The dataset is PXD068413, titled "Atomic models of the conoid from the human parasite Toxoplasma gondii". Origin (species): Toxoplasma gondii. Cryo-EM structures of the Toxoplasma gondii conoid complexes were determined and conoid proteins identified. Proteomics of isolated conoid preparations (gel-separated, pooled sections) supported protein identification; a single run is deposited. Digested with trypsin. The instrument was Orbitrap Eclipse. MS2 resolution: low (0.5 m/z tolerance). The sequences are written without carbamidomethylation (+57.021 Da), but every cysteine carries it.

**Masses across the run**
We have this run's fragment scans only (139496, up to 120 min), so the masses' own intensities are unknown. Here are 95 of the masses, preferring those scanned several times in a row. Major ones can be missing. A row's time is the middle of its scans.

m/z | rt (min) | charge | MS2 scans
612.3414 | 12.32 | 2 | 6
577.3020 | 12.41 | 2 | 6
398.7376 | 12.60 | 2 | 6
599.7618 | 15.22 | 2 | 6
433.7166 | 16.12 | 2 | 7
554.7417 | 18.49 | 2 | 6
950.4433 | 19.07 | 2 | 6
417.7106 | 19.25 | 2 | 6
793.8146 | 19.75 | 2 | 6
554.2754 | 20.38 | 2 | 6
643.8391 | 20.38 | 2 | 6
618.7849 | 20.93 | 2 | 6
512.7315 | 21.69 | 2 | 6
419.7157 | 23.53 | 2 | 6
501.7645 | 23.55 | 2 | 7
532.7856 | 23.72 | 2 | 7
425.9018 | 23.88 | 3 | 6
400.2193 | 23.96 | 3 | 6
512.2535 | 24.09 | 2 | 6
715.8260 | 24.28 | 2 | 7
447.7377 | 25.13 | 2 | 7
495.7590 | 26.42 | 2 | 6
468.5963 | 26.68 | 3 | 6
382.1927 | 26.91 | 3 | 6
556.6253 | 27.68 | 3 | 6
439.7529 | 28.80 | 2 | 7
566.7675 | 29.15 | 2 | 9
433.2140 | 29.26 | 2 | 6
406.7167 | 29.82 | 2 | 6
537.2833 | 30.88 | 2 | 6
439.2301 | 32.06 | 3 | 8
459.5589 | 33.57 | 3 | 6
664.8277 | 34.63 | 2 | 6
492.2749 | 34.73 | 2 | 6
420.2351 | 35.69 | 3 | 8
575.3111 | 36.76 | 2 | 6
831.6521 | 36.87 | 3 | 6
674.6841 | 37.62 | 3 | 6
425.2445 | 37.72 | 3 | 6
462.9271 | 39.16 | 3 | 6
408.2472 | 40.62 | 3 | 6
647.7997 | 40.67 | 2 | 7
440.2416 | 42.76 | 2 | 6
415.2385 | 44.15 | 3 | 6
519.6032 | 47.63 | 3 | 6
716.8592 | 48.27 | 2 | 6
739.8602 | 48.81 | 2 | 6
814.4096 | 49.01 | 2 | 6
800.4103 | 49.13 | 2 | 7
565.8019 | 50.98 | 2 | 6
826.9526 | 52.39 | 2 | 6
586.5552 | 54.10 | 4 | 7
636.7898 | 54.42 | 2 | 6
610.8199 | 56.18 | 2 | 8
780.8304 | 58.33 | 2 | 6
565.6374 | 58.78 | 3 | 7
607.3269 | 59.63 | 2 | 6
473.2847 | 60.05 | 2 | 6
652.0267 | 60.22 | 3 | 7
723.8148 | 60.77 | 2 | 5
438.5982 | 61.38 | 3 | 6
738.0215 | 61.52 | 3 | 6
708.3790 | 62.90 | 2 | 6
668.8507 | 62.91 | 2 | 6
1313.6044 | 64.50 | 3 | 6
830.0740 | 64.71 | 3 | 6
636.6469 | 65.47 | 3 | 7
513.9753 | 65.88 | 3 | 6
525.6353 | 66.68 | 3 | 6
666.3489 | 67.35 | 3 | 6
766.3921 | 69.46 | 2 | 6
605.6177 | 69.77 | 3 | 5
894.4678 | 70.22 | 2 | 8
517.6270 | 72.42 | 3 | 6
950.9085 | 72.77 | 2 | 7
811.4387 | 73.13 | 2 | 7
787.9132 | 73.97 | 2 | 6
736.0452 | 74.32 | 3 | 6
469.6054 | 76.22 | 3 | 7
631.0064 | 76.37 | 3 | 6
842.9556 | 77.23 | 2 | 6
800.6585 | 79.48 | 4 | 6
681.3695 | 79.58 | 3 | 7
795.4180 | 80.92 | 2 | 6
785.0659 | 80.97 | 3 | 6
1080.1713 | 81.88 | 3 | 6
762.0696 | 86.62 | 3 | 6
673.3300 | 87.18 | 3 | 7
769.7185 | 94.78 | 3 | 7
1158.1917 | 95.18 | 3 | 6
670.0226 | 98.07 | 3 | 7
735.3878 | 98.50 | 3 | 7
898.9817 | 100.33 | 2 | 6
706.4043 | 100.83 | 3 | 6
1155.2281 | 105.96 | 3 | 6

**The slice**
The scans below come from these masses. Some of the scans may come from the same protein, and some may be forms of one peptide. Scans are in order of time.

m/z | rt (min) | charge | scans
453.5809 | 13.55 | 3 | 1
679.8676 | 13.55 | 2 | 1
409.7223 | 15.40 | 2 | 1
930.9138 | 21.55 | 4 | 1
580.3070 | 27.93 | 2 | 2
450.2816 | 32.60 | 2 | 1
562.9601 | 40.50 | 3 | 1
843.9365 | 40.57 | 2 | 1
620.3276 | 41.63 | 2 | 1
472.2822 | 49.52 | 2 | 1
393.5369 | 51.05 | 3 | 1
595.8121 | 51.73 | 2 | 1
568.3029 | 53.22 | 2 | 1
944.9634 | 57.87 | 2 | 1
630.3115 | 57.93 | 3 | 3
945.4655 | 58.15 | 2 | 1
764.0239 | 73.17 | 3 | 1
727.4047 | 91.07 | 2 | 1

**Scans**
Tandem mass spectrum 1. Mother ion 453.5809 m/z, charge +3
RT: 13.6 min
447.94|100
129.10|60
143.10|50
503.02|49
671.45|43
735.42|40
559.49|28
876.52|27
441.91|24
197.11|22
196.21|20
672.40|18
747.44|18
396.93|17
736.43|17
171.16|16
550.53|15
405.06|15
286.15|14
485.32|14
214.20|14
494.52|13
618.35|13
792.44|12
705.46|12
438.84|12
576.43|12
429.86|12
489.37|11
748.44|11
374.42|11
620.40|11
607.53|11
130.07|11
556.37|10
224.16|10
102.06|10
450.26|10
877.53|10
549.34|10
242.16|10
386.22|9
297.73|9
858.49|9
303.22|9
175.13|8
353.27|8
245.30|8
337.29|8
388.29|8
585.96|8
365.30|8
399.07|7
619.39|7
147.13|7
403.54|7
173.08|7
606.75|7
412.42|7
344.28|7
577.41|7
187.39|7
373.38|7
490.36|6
Fragment annotation:
y1	147.13
y4	489.37
y4 2+	245.30
y5	618.35
y6	747.44
y7	876.52
y7 2+	438.84
y8 2+	503.02
y9 2+	559.49
y9 3+	373.38
b2	242.16
y1-H2O	129.10
y6-H2O 2+	365.30
b2-H2O	224.16
b3-H2O	337.29
a2	214.20
y3 or y6 2+	374.42
precursor-H2O 3+	447.94
y7 isotope	877.53
Assignment: QIIKEEEDRAK (99%)
Protein: Sjoegren syndrome nuclear autoantigen 1 family protein (TGME49_295450, A0A125YRV3)

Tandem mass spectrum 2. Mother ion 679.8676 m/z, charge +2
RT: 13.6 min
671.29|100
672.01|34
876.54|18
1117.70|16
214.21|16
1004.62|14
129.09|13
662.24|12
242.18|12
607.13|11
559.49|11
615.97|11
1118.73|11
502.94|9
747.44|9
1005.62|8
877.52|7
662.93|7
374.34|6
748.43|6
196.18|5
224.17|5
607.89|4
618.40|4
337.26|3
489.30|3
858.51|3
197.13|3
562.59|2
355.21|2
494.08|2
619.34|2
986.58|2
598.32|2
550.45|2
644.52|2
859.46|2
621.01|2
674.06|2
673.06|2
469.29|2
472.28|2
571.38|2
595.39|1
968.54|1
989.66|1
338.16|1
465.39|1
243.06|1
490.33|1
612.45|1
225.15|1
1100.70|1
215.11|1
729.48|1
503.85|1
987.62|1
Same neutral mass as scan 1, in a different charge state and at about the same time. Shared peaks include that scan's b2, y4, y5, y6, y7, y8 2+ and y9 2+.
Fragment annotation:
y3	374.34
y4	489.30
y5	618.40
y6	747.44
y7	876.54
y8	1004.62
y8 2+	502.94
y9	1117.70
y9 2+	559.49
y10 2+	615.97
b2	242.18
b3	355.21
b5	612.45
y1-H2O	129.09
y7-H2O	858.51
b2-H2O	224.17
b3-H2O	337.26
a2	214.21
b10 2+ or y10-H2O 2+	607.13
precursor-H2O 2+	671.29
y4 isotope	490.33
y5 isotope	619.34
y7 isotope	877.52
y8 isotope	1005.62
y9 isotope	1118.73
Assignment: QIIKEEEDRAK (99%)
Protein: Sjoegren syndrome nuclear autoantigen 1 family protein (TGME49_295450, A0A125YRV3)

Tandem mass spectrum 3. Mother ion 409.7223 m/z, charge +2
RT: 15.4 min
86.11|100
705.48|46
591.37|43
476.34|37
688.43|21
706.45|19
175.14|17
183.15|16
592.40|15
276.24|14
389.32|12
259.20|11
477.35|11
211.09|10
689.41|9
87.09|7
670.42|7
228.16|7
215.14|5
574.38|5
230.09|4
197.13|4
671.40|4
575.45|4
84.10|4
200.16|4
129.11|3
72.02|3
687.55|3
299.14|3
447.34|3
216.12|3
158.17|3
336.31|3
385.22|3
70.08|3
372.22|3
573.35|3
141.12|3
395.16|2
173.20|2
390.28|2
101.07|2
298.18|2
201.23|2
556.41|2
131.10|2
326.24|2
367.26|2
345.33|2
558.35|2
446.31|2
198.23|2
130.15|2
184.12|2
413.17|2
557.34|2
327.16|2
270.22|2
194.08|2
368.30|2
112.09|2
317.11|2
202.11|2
Fragment annotation:
y1	175.14
y2	276.24
y3	389.32
y4	476.34
y5	591.37
y6	705.48
b2	228.16
y1-NH3	158.17
y2-NH3	259.20
y3-NH3	372.22
y5-H2O	573.35
y5-NH3	574.38
y6-NH3	688.43
b2-NH3	211.09
a2	200.16
y3 isotope	390.28
y4 isotope	477.35
y5 isotope	592.40
y6-NH3 isotope	689.41
y6 isotope	706.45
Assignment: LNDSITR (99%)
Protein: Sjoegren syndrome nuclear autoantigen 1 family protein (TGME49_295450, A0A125YRV3)

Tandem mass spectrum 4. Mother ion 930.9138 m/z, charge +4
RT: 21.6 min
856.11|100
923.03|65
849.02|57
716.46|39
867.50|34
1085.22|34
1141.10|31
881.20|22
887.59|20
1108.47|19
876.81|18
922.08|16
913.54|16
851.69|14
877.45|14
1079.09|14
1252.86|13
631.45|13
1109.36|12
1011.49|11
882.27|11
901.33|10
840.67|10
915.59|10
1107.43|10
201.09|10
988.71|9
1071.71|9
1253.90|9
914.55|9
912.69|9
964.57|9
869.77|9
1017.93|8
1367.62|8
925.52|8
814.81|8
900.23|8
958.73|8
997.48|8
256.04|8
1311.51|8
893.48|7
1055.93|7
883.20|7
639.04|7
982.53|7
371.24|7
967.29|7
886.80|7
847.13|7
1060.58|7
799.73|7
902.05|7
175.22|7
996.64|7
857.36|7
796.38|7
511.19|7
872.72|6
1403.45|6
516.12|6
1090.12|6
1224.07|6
Fragment annotation:
y7	796.38
y8	867.50
y9	996.64
y11 2+	631.45
y24 2+	1224.07
y25 2+	1252.86
y30 3+	964.57
y35 3+	1108.47
b2	201.09
b20 2+	901.33
y10-NH3	1107.43
Assignment: EATPASDSASASAAGSSHSESESAAAAAHQEAPSHEAQK (90%)
Protein: Trichohyalin (TGRH88_044910, A0A7J6JZE7)

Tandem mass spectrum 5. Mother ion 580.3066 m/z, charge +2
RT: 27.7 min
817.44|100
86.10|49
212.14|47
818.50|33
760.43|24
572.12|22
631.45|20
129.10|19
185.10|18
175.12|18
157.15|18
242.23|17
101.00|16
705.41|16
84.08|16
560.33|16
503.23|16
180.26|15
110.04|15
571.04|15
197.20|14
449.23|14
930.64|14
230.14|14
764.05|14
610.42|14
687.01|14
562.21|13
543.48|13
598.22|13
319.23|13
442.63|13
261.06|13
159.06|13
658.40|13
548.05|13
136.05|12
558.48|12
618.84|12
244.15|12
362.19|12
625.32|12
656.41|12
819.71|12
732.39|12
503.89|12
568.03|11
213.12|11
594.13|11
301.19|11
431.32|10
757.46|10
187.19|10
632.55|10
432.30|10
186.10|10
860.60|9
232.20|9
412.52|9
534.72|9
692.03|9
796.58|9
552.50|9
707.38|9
Fragment annotation:
y1	175.12
y2	232.20
y3	319.23
y4	432.30
y5	560.33
y6	631.45
y7	760.43
y8	817.44
y9	930.64
b2	159.06
b3	230.14
y1-H2O	157.15
y3-H2O	301.19
b3-H2O	212.14
Imm-L/I	86.10
y6 isotope	632.55
y8 isotope	818.50
Assignment: ASALGEAQLSGR (99%)
Protein: WD domain, G-beta repeat-containing protein (TGME49_214200, S8ET28)

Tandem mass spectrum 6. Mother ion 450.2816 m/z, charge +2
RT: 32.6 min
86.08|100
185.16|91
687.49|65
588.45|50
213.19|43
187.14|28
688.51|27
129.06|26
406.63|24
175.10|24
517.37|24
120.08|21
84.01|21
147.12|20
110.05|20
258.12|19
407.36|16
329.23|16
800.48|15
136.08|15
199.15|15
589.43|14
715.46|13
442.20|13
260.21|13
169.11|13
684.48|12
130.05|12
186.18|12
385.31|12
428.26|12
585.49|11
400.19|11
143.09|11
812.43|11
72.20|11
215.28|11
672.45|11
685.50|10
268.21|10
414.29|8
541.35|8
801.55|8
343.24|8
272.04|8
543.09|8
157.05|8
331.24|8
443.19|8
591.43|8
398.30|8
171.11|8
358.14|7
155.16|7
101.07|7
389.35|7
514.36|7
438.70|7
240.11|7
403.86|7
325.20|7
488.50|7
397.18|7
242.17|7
Fragment annotation:
y1	147.12
y2	260.21
y3	331.24
y5	517.37
y6	588.45
y7	687.49
y8	800.48
b2	213.19
y1-H2O	129.06
y2-H2O	242.17
a2	185.16
a6	541.35
Imm-L/I	86.08
y6 isotope	589.43
y7 isotope	688.51
y8 isotope	801.55
Assignment: VLVAGEALK (99%)
Protein: Trichohyalin (TGRH88_044910, A0A7J6JZE7)

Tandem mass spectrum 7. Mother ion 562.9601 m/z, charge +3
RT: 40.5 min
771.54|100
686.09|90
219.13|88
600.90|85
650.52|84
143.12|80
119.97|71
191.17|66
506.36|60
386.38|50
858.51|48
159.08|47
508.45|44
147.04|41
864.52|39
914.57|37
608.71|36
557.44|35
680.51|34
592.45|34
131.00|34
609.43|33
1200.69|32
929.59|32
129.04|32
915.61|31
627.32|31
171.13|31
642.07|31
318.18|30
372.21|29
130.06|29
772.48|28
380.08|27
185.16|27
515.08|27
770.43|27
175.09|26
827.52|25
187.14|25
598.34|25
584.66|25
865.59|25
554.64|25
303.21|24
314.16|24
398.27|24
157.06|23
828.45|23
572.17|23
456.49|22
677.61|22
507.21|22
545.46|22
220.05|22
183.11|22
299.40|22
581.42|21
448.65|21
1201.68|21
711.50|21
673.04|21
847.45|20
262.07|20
Fragment annotation:
y1	147.04
y3	372.21
y7	771.54
y7 2+	386.38
y8	858.51
y9	929.59
y12	1200.69
y12 2+	600.90
y14 2+	686.09
b2	159.08
b9 2+	380.08
y9-H2O 2+	456.49
b5-H2O	398.27
a2	131.00
y7 isotope	772.48
y12 isotope	1201.68
Assignment: SAASVAASLASPSQSPQK (90%)
Protein: WD domain, G-beta repeat-containing protein (TGME49_214200, S8ET28)

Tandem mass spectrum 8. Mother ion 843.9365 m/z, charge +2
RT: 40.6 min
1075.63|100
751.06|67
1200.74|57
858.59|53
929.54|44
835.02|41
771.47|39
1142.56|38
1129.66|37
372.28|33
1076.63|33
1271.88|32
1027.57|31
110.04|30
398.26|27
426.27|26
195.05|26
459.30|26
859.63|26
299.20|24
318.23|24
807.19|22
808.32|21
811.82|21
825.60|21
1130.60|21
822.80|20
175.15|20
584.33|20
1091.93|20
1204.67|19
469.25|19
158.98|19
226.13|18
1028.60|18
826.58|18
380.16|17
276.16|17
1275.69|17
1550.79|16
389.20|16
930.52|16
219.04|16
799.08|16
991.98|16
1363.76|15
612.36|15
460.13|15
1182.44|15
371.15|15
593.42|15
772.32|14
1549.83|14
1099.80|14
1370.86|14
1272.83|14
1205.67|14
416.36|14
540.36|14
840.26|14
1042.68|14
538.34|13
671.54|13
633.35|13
Same neutral mass as scan 7, at another charge and at about the same time. The peaks in common include that scan's y3, y7, y8, y9 and y12.
Fragment annotation:
y3	372.28
y4	459.30
y7	771.47
y8	858.59
y9	929.54
y10	1042.68
y11	1129.66
y12	1200.74
y13	1271.88
y14	1370.86
b5	416.36
b4-H2O	299.20
b5-H2O	398.26
b6-H2O	469.25
b7-H2O	540.36
precursor-H2O 2+	835.02
y7 isotope	772.32
y8 isotope	859.63
y9 isotope	930.52
y11 isotope	1130.60
y13 isotope	1272.83
Assignment: SAASVAASLASPSQSPQK (99%)
Protein: WD domain, G-beta repeat-containing protein (TGME49_214200, S8ET28)

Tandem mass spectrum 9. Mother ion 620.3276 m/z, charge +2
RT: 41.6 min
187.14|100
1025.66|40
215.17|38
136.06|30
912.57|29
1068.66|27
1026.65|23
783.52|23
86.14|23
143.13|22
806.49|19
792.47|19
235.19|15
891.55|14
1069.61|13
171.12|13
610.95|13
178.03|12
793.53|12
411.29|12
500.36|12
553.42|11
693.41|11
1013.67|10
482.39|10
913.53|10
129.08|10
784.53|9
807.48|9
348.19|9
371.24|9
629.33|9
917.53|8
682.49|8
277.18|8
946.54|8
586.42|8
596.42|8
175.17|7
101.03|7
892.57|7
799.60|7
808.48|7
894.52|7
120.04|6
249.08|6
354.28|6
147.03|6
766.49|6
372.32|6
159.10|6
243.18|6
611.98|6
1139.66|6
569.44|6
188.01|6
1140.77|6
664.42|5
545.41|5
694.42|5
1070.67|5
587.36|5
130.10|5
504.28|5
Fragment annotation:
y3	411.29
y4	482.39
y5	553.42
y5 2+	277.18
y6	682.49
y7	783.52
y8	912.57
y9	1025.66
b2	215.17
y6-H2O	664.42
y7-NH3	766.49
y8-H2O	894.52
a2	187.14
Imm-L/I	86.14
Imm-Y	136.06
y7 isotope	784.53
y8 isotope	913.53
y9 isotope	1026.65
Assignment: TILETEAAYTK (99%)
Protein: Sjoegren syndrome nuclear autoantigen 1 family protein (TGME49_295450, A0A125YRV3)

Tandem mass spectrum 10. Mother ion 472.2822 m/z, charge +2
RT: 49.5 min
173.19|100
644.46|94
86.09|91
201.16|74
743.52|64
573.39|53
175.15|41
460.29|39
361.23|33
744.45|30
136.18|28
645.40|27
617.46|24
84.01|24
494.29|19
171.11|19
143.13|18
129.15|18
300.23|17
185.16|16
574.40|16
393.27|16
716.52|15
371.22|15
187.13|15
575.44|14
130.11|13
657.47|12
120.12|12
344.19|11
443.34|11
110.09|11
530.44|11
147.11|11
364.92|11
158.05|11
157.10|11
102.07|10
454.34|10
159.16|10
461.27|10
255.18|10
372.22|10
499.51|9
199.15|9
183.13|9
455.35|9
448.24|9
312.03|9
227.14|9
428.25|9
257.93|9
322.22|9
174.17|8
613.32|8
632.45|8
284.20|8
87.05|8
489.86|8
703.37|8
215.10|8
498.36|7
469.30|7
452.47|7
Fragment annotation:
y1	175.15
y3	361.23
y4	460.29
y5	573.39
y6	644.46
y7	743.52
b2	201.16
b3	300.23
b4	371.22
y1-H2O	157.10
y3-NH3	344.19
b2-H2O	183.13
a2	173.19
Imm-L/I	86.09
y4 isotope	461.27
y5 isotope	574.40
y6 isotope	645.40
y7 isotope	744.45
Assignment: SLVALVGER (99%)
Protein: WD domain, G-beta repeat-containing protein (TGME49_214200, S8ET28)

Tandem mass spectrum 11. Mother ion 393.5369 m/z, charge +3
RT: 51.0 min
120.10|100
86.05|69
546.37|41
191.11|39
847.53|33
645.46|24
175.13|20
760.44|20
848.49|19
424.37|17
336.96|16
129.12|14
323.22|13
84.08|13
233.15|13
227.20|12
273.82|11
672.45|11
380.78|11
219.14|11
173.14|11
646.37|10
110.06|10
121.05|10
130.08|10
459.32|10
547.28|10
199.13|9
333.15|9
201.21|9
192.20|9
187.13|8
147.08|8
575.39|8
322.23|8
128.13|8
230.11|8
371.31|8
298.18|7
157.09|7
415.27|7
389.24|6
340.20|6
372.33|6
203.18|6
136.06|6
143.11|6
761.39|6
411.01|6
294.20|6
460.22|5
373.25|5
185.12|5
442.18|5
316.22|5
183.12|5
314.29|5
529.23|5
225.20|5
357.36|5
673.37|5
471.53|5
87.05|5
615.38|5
Fragment annotation:
y1	175.13
y2	322.23
y3	459.32
y4	546.37
y4 2+	273.82
y5	645.46
y5 2+	323.22
y6	760.44
y6 2+	380.78
y7	847.53
y7 2+	424.37
b2	219.14
y7-H2O 2+	415.27
b2-H2O	201.21
b6-H2O	615.38
a2	191.11
Imm-L/I	86.05
Imm-H	110.06
Imm-F	120.10
y4 isotope	547.28
y5 isotope	646.37
y6 isotope	761.39
y7 isotope	848.49
Assignment: AFLSDVSHFR (99%)
Protein: Trichohyalin (TGRH88_044910, A0A7J6JZE7)

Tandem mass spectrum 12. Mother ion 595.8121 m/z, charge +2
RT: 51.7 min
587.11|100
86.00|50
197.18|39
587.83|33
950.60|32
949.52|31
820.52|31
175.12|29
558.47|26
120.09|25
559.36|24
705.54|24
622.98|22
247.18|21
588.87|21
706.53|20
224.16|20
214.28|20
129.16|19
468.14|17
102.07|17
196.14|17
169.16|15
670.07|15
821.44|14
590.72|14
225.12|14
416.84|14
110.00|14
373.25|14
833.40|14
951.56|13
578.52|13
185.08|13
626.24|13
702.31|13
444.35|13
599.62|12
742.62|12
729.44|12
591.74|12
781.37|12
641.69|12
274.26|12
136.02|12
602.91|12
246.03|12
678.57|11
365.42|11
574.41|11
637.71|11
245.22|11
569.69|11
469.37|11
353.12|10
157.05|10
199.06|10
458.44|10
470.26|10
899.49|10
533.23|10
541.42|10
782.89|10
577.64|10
Fragment annotation:
y1	175.12
y2	274.26
y3	373.25
y4	444.35
y5	558.47
y6	705.54
y7	820.52
y8	949.52
y5-NH3	541.42
b2-H2O	224.16
b4-H2O	468.14
b6-H2O	729.44
b8-H2O	899.49
a2	214.28
b3-H2O or y6 2+	353.12
precursor-H2O 2+	587.11
Imm-L/I	86.00
Imm-F	120.09
y7 isotope	821.44
Assignment: QLEDFNAVVR (99%)
Protein: WD domain, G-beta repeat-containing protein (TGME49_214200, S8ET28)

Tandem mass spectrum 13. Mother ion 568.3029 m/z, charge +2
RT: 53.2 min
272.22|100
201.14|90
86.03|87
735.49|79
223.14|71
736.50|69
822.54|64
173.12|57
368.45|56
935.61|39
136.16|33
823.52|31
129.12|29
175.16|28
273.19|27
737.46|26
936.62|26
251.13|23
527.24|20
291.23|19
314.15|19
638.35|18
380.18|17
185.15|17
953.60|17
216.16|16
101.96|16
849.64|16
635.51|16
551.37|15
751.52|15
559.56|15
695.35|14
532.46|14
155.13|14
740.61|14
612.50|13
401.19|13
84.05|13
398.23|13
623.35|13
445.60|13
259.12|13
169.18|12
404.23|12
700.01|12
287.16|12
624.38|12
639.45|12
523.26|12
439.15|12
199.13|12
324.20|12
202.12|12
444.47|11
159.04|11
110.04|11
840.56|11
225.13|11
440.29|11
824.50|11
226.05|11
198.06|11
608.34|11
Fragment annotation:
y3	291.23
y4	404.23
y5	551.37
y6	638.35
y7	735.49
y7 2+	368.45
y8	822.54
y9	935.61
b2	201.14
b3	314.15
b4	401.19
y1-H2O	129.12
a2	173.12
precursor-H2O 2+	559.56
Imm-L/I	86.03
y8 isotope	823.52
y9 isotope	936.62
Assignment: AEISPSFLSGK (99%)
Protein: WD domain, G-beta repeat-containing protein (TGME49_214200, S8ET28)

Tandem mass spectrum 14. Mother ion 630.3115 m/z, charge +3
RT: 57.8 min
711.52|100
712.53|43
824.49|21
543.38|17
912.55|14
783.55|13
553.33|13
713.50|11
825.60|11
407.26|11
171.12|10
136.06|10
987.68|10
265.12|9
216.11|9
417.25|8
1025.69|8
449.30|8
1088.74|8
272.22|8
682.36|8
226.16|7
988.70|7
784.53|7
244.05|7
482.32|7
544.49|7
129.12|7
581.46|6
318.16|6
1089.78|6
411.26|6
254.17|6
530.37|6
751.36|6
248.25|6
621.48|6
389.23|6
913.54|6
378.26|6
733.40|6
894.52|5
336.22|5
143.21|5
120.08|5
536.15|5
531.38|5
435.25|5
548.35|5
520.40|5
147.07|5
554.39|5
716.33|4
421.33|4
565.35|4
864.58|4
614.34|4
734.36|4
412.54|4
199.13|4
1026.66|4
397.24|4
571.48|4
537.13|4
Against scan 9, the neutral mass is about 649.27 Da heavier. Shared peaks include that scan's y3, y4, y5, y6, y7, y8 and y9. Shifted by that mass: scan 9's b2 to 864.58 (b7 here).
Fragment annotation:
y1	147.07
y2	248.25
y3	411.26
y4	482.32
y5	553.33
y6	682.36
y7	783.55
y8	912.55
y9	1025.69
b2	244.05
b3	407.26
b6	751.36
b7	864.58
b2-H2O	226.16
b3-H2O	389.23
a2	216.11
Imm-Y	136.06
y5 isotope	554.39
y7 isotope	784.53
y8 isotope	913.54
y9 isotope	1026.66
Assignment: NEYDKTILETEAAYTK (99%)
Protein: Sjoegren syndrome nuclear autoantigen 1 family protein (TGME49_295450, A0A125YRV3)

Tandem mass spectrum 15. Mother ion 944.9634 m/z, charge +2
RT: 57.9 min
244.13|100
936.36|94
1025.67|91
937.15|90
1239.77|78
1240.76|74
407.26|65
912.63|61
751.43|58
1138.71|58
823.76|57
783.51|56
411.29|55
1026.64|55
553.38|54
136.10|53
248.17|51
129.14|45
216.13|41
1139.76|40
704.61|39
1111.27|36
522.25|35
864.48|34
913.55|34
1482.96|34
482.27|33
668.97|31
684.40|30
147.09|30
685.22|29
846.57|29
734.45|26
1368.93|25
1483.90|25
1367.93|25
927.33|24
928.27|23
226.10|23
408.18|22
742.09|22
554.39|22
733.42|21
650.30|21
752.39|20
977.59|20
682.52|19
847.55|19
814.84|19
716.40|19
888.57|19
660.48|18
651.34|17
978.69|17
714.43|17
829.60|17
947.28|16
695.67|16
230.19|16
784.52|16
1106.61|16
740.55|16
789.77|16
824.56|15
The same neutral mass as scan 14, in a different charge state and at about the same time. The peaks in common include that scan's y2, y3, y4, y5, y6, y7, y8 and y9.
Fragment annotation:
y1	147.09
y2	248.17
y3	411.29
y4	482.27
y5	553.38
y6	682.52
y7	783.51
y8	912.63
y9	1025.67
y10	1138.71
y11	1239.77
y12	1367.93
y12 2+	684.40
y13	1482.96
y13 2+	742.09
y14 2+	823.76
b2	244.13
b3	407.26
b4	522.25
b5	650.30
b6	751.43
b7	864.48
b8	977.59
b9	1106.61
b11 2+	668.97
b12 2+	704.61
y1-H2O	129.14
y2-H2O	230.19
b2-H2O	226.10
b6-H2O	733.42
b6-NH3	734.45
b7-H2O	846.57
a2	216.13
precursor-H2O 2+	936.36
Imm-Y	136.10
b3 isotope	408.18
y5 isotope	554.39
b6 isotope	752.39
y7 isotope	784.52
y8 isotope	913.55
y9 isotope	1026.64
y10 isotope	1139.76
y11 isotope	1240.76
y12 isotope	1368.93
y13 isotope	1483.90
Assignment: NEYDKTILETEAAYTK (99%)
Protein: Sjoegren syndrome nuclear autoantigen 1 family protein (TGME49_295450, A0A125YRV3)

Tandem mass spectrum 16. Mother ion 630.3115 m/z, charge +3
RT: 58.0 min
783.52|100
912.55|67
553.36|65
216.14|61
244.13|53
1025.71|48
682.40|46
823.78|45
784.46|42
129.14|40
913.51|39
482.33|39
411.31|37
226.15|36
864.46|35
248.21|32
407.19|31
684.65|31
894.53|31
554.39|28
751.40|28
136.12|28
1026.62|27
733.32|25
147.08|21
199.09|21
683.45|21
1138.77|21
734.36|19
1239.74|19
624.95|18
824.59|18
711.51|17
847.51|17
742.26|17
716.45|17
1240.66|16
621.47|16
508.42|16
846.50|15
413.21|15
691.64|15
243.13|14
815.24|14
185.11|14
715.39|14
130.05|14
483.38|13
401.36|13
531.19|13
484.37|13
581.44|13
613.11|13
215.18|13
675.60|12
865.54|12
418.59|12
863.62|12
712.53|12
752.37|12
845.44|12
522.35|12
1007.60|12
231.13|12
Same precursor as scan 14 and at about the same time. The peaks in common include scan 14's y2, y3, y4, y5, y6, y7, y8 and y9.
Fragment annotation:
y1	147.08
y2	248.21
y3	411.31
y4	482.33
y5	553.36
y6	682.40
y7	783.52
y8	912.55
y9	1025.71
y10	1138.77
y11	1239.74
y12 2+	684.65
y13 2+	742.26
y14 2+	823.78
b2	244.13
b3	407.19
b4	522.35
b6	751.40
b7	864.46
y1-H2O	129.14
y9-H2O	1007.60
y12-H2O 2+	675.60
b2-H2O	226.15
b7-H2O	846.50
b7-NH3	847.51
a2	216.14
Imm-Y	136.12
y4 isotope	483.38
y5 isotope	554.39
y6 isotope	683.45
b6 isotope	752.37
y7 isotope	784.46
b7 isotope	865.54
y8 isotope	913.51
y9 isotope	1026.62
y11 isotope	1240.66
Assignment: NEYDKTILETEAAYTK (99%)
Protein: Sjoegren syndrome nuclear autoantigen 1 family protein (TGME49_295450, A0A125YRV3)

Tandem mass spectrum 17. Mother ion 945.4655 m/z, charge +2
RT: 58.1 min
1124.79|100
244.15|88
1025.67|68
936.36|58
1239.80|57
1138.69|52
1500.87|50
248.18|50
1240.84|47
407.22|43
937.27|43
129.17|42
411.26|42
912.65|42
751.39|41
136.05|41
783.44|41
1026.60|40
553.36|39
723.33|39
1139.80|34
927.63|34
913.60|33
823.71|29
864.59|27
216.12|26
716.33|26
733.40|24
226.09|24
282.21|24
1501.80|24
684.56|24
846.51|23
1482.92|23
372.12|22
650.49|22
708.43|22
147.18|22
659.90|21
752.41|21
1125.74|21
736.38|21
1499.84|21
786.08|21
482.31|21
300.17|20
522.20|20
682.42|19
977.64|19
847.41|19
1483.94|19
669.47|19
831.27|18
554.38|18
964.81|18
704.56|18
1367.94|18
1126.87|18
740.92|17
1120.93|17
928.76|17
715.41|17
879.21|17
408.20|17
Fragment annotation:
y1	147.18
y2	248.18
y3	411.26
y4	482.31
y5	553.36
y6	682.42
y7	783.44
y8	912.65
y9	1025.67
y10	1138.69
y11	1239.80
y12	1367.94
y12 2+	684.56
y13	1482.92
y14 2+	823.71
b2	244.15
b3	407.22
b4	522.20
b5	650.49
b6	751.39
b7	864.59
b8	977.64
b12 2+	704.56
y1-H2O	129.17
y15-H2O 2+	879.21
b2-H2O	226.09
b6-H2O	733.40
b7-H2O	846.51
a2	216.12
precursor-H2O 2+	936.36
Imm-Y	136.05
b3 isotope	408.20
y5 isotope	554.38
b6 isotope	752.41
y9 isotope	1026.60
y10 isotope	1139.80
y11 isotope	1240.84
y13 isotope	1483.94
Assignment: NEYDKTILETEAAYTK selected as M+1 (99%)
Protein: Sjoegren syndrome nuclear autoantigen 1 family protein (TGME49_295450, A0A125YRV3)

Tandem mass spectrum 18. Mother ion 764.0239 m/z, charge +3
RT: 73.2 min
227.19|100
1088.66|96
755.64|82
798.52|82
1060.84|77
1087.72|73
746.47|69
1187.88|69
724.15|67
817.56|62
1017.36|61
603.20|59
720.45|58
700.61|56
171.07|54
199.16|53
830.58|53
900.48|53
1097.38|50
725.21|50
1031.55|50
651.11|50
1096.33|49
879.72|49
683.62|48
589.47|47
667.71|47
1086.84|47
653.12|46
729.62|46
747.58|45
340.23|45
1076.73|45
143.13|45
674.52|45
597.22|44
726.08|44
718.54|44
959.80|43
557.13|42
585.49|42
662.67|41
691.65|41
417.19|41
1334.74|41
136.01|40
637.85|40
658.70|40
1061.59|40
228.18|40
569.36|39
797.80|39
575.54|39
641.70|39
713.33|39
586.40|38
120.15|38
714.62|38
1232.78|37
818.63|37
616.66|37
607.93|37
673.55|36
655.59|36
Fragment annotation:
y3	417.19
y5	674.52
y9	1076.73
y10 2+	603.20
y11	1334.74
y11 2+	667.71
y13 2+	797.80
y14 2+	879.72
y15 2+	959.80
y16 2+	1017.36
y17 2+	1060.84
y18 2+	1096.33
b2	171.07
b10 2+	607.93
a2	143.13
Imm-F	120.15
Imm-Y	136.01
Assignment: VASDCYFLEESESVKEELR (99%)
Protein: Trichohyalin (TGRH88_044910, A0A7J6JZE7)

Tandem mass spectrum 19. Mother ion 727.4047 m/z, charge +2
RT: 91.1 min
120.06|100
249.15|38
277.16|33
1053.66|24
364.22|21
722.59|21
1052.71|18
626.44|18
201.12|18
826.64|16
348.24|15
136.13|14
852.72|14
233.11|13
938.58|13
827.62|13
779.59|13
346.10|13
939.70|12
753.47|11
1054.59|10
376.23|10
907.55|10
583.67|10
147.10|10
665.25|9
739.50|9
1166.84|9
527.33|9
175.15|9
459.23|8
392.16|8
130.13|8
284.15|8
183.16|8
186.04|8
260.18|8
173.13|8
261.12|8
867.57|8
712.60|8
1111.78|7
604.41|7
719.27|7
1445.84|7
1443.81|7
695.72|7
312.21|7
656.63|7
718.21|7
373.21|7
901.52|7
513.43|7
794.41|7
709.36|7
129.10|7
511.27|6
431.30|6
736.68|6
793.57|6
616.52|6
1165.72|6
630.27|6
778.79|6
Fragment annotation:
y1	175.15
y5	626.44
y6	739.50
y7	826.64
y8	939.70
y10	1111.78
b10	1053.66
b11	1166.84
y6-NH3	722.59
y11-H2O 2+	604.41
b9-H2O	907.55
a2	201.12
b10 isotope	1054.59
Assignment: DLNGDLSLPQLLR (99%)
Protein: WD domain, G-beta repeat-containing protein (TGME49_214200, S8ET28)

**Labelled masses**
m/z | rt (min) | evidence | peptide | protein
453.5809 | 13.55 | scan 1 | QIIKEEEDRAK | Sjoegren syndrome nuclear autoantigen 1 family protein (A0A125YRV3)
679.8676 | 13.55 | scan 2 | QIIKEEEDRAK | Sjoegren syndrome nuclear autoantigen 1 family protein (A0A125YRV3)
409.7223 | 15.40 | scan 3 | LNDSITR | Sjoegren syndrome nuclear autoantigen 1 family protein (A0A125YRV3)
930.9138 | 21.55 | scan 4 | EATPASDSASASAAGSSHSESESAAAAAHQEAPSHEAQK | Trichohyalin (A0A7J6JZE7)
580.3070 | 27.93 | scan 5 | ASALGEAQLSGR | WD domain, G-beta repeat-containing protein (S8ET28)
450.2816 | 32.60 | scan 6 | VLVAGEALK | Trichohyalin (A0A7J6JZE7)
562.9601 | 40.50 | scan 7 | SAASVAASLASPSQSPQK | WD domain, G-beta repeat-containing protein (S8ET28)
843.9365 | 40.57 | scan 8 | SAASVAASLASPSQSPQK | WD domain, G-beta repeat-containing protein (S8ET28)
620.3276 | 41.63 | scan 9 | TILETEAAYTK | Sjoegren syndrome nuclear autoantigen 1 family protein (A0A125YRV3)
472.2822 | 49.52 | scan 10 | SLVALVGER | WD domain, G-beta repeat-containing protein (S8ET28)
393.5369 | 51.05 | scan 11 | AFLSDVSHFR | Trichohyalin (A0A7J6JZE7)
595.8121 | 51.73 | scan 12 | QLEDFNAVVR | WD domain, G-beta repeat-containing protein (S8ET28)
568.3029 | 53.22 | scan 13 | AEISPSFLSGK | WD domain, G-beta repeat-containing protein (S8ET28)
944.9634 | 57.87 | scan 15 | NEYDKTILETEAAYTK | Sjoegren syndrome nuclear autoantigen 1 family protein (A0A125YRV3)
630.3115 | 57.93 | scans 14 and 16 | NEYDKTILETEAAYTK | Sjoegren syndrome nuclear autoantigen 1 family protein (A0A125YRV3)
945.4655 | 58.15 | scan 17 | NEYDKTILETEAAYTK selected as M+1 | Sjoegren syndrome nuclear autoantigen 1 family protein (A0A125YRV3)
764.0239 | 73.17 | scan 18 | VASDCYFLEESESVKEELR | Trichohyalin (A0A7J6JZE7)
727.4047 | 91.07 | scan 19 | DLNGDLSLPQLLR | WD domain, G-beta repeat-containing protein (S8ET28)

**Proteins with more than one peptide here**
- Scans 1, 2, 3, 9, 14, 15, 16 and 17: 4 peptides of Sjoegren syndrome nuclear autoantigen 1 family protein (TGME49_295450, A0A125YRV3). These scans cover residues 33-43, 58-64 and 70-85 of its 150 residues.
- Scans 4, 6, 11 and 18: 4 peptides of Trichohyalin (TGRH88_044910, A0A7J6JZE7). These scans cover residues 614-623, 658-676, 1069-1077 and 1229-1267 of its 1422 residues.
- Scans 5, 7, 8, 10, 12, 13 and 19: 6 peptides of WD domain, G-beta repeat-containing protein (TGME49_214200, S8ET28). These scans cover residues 505-532, 608-619, 643-651, 819-829 and 1187-1199 of its 1396 residues.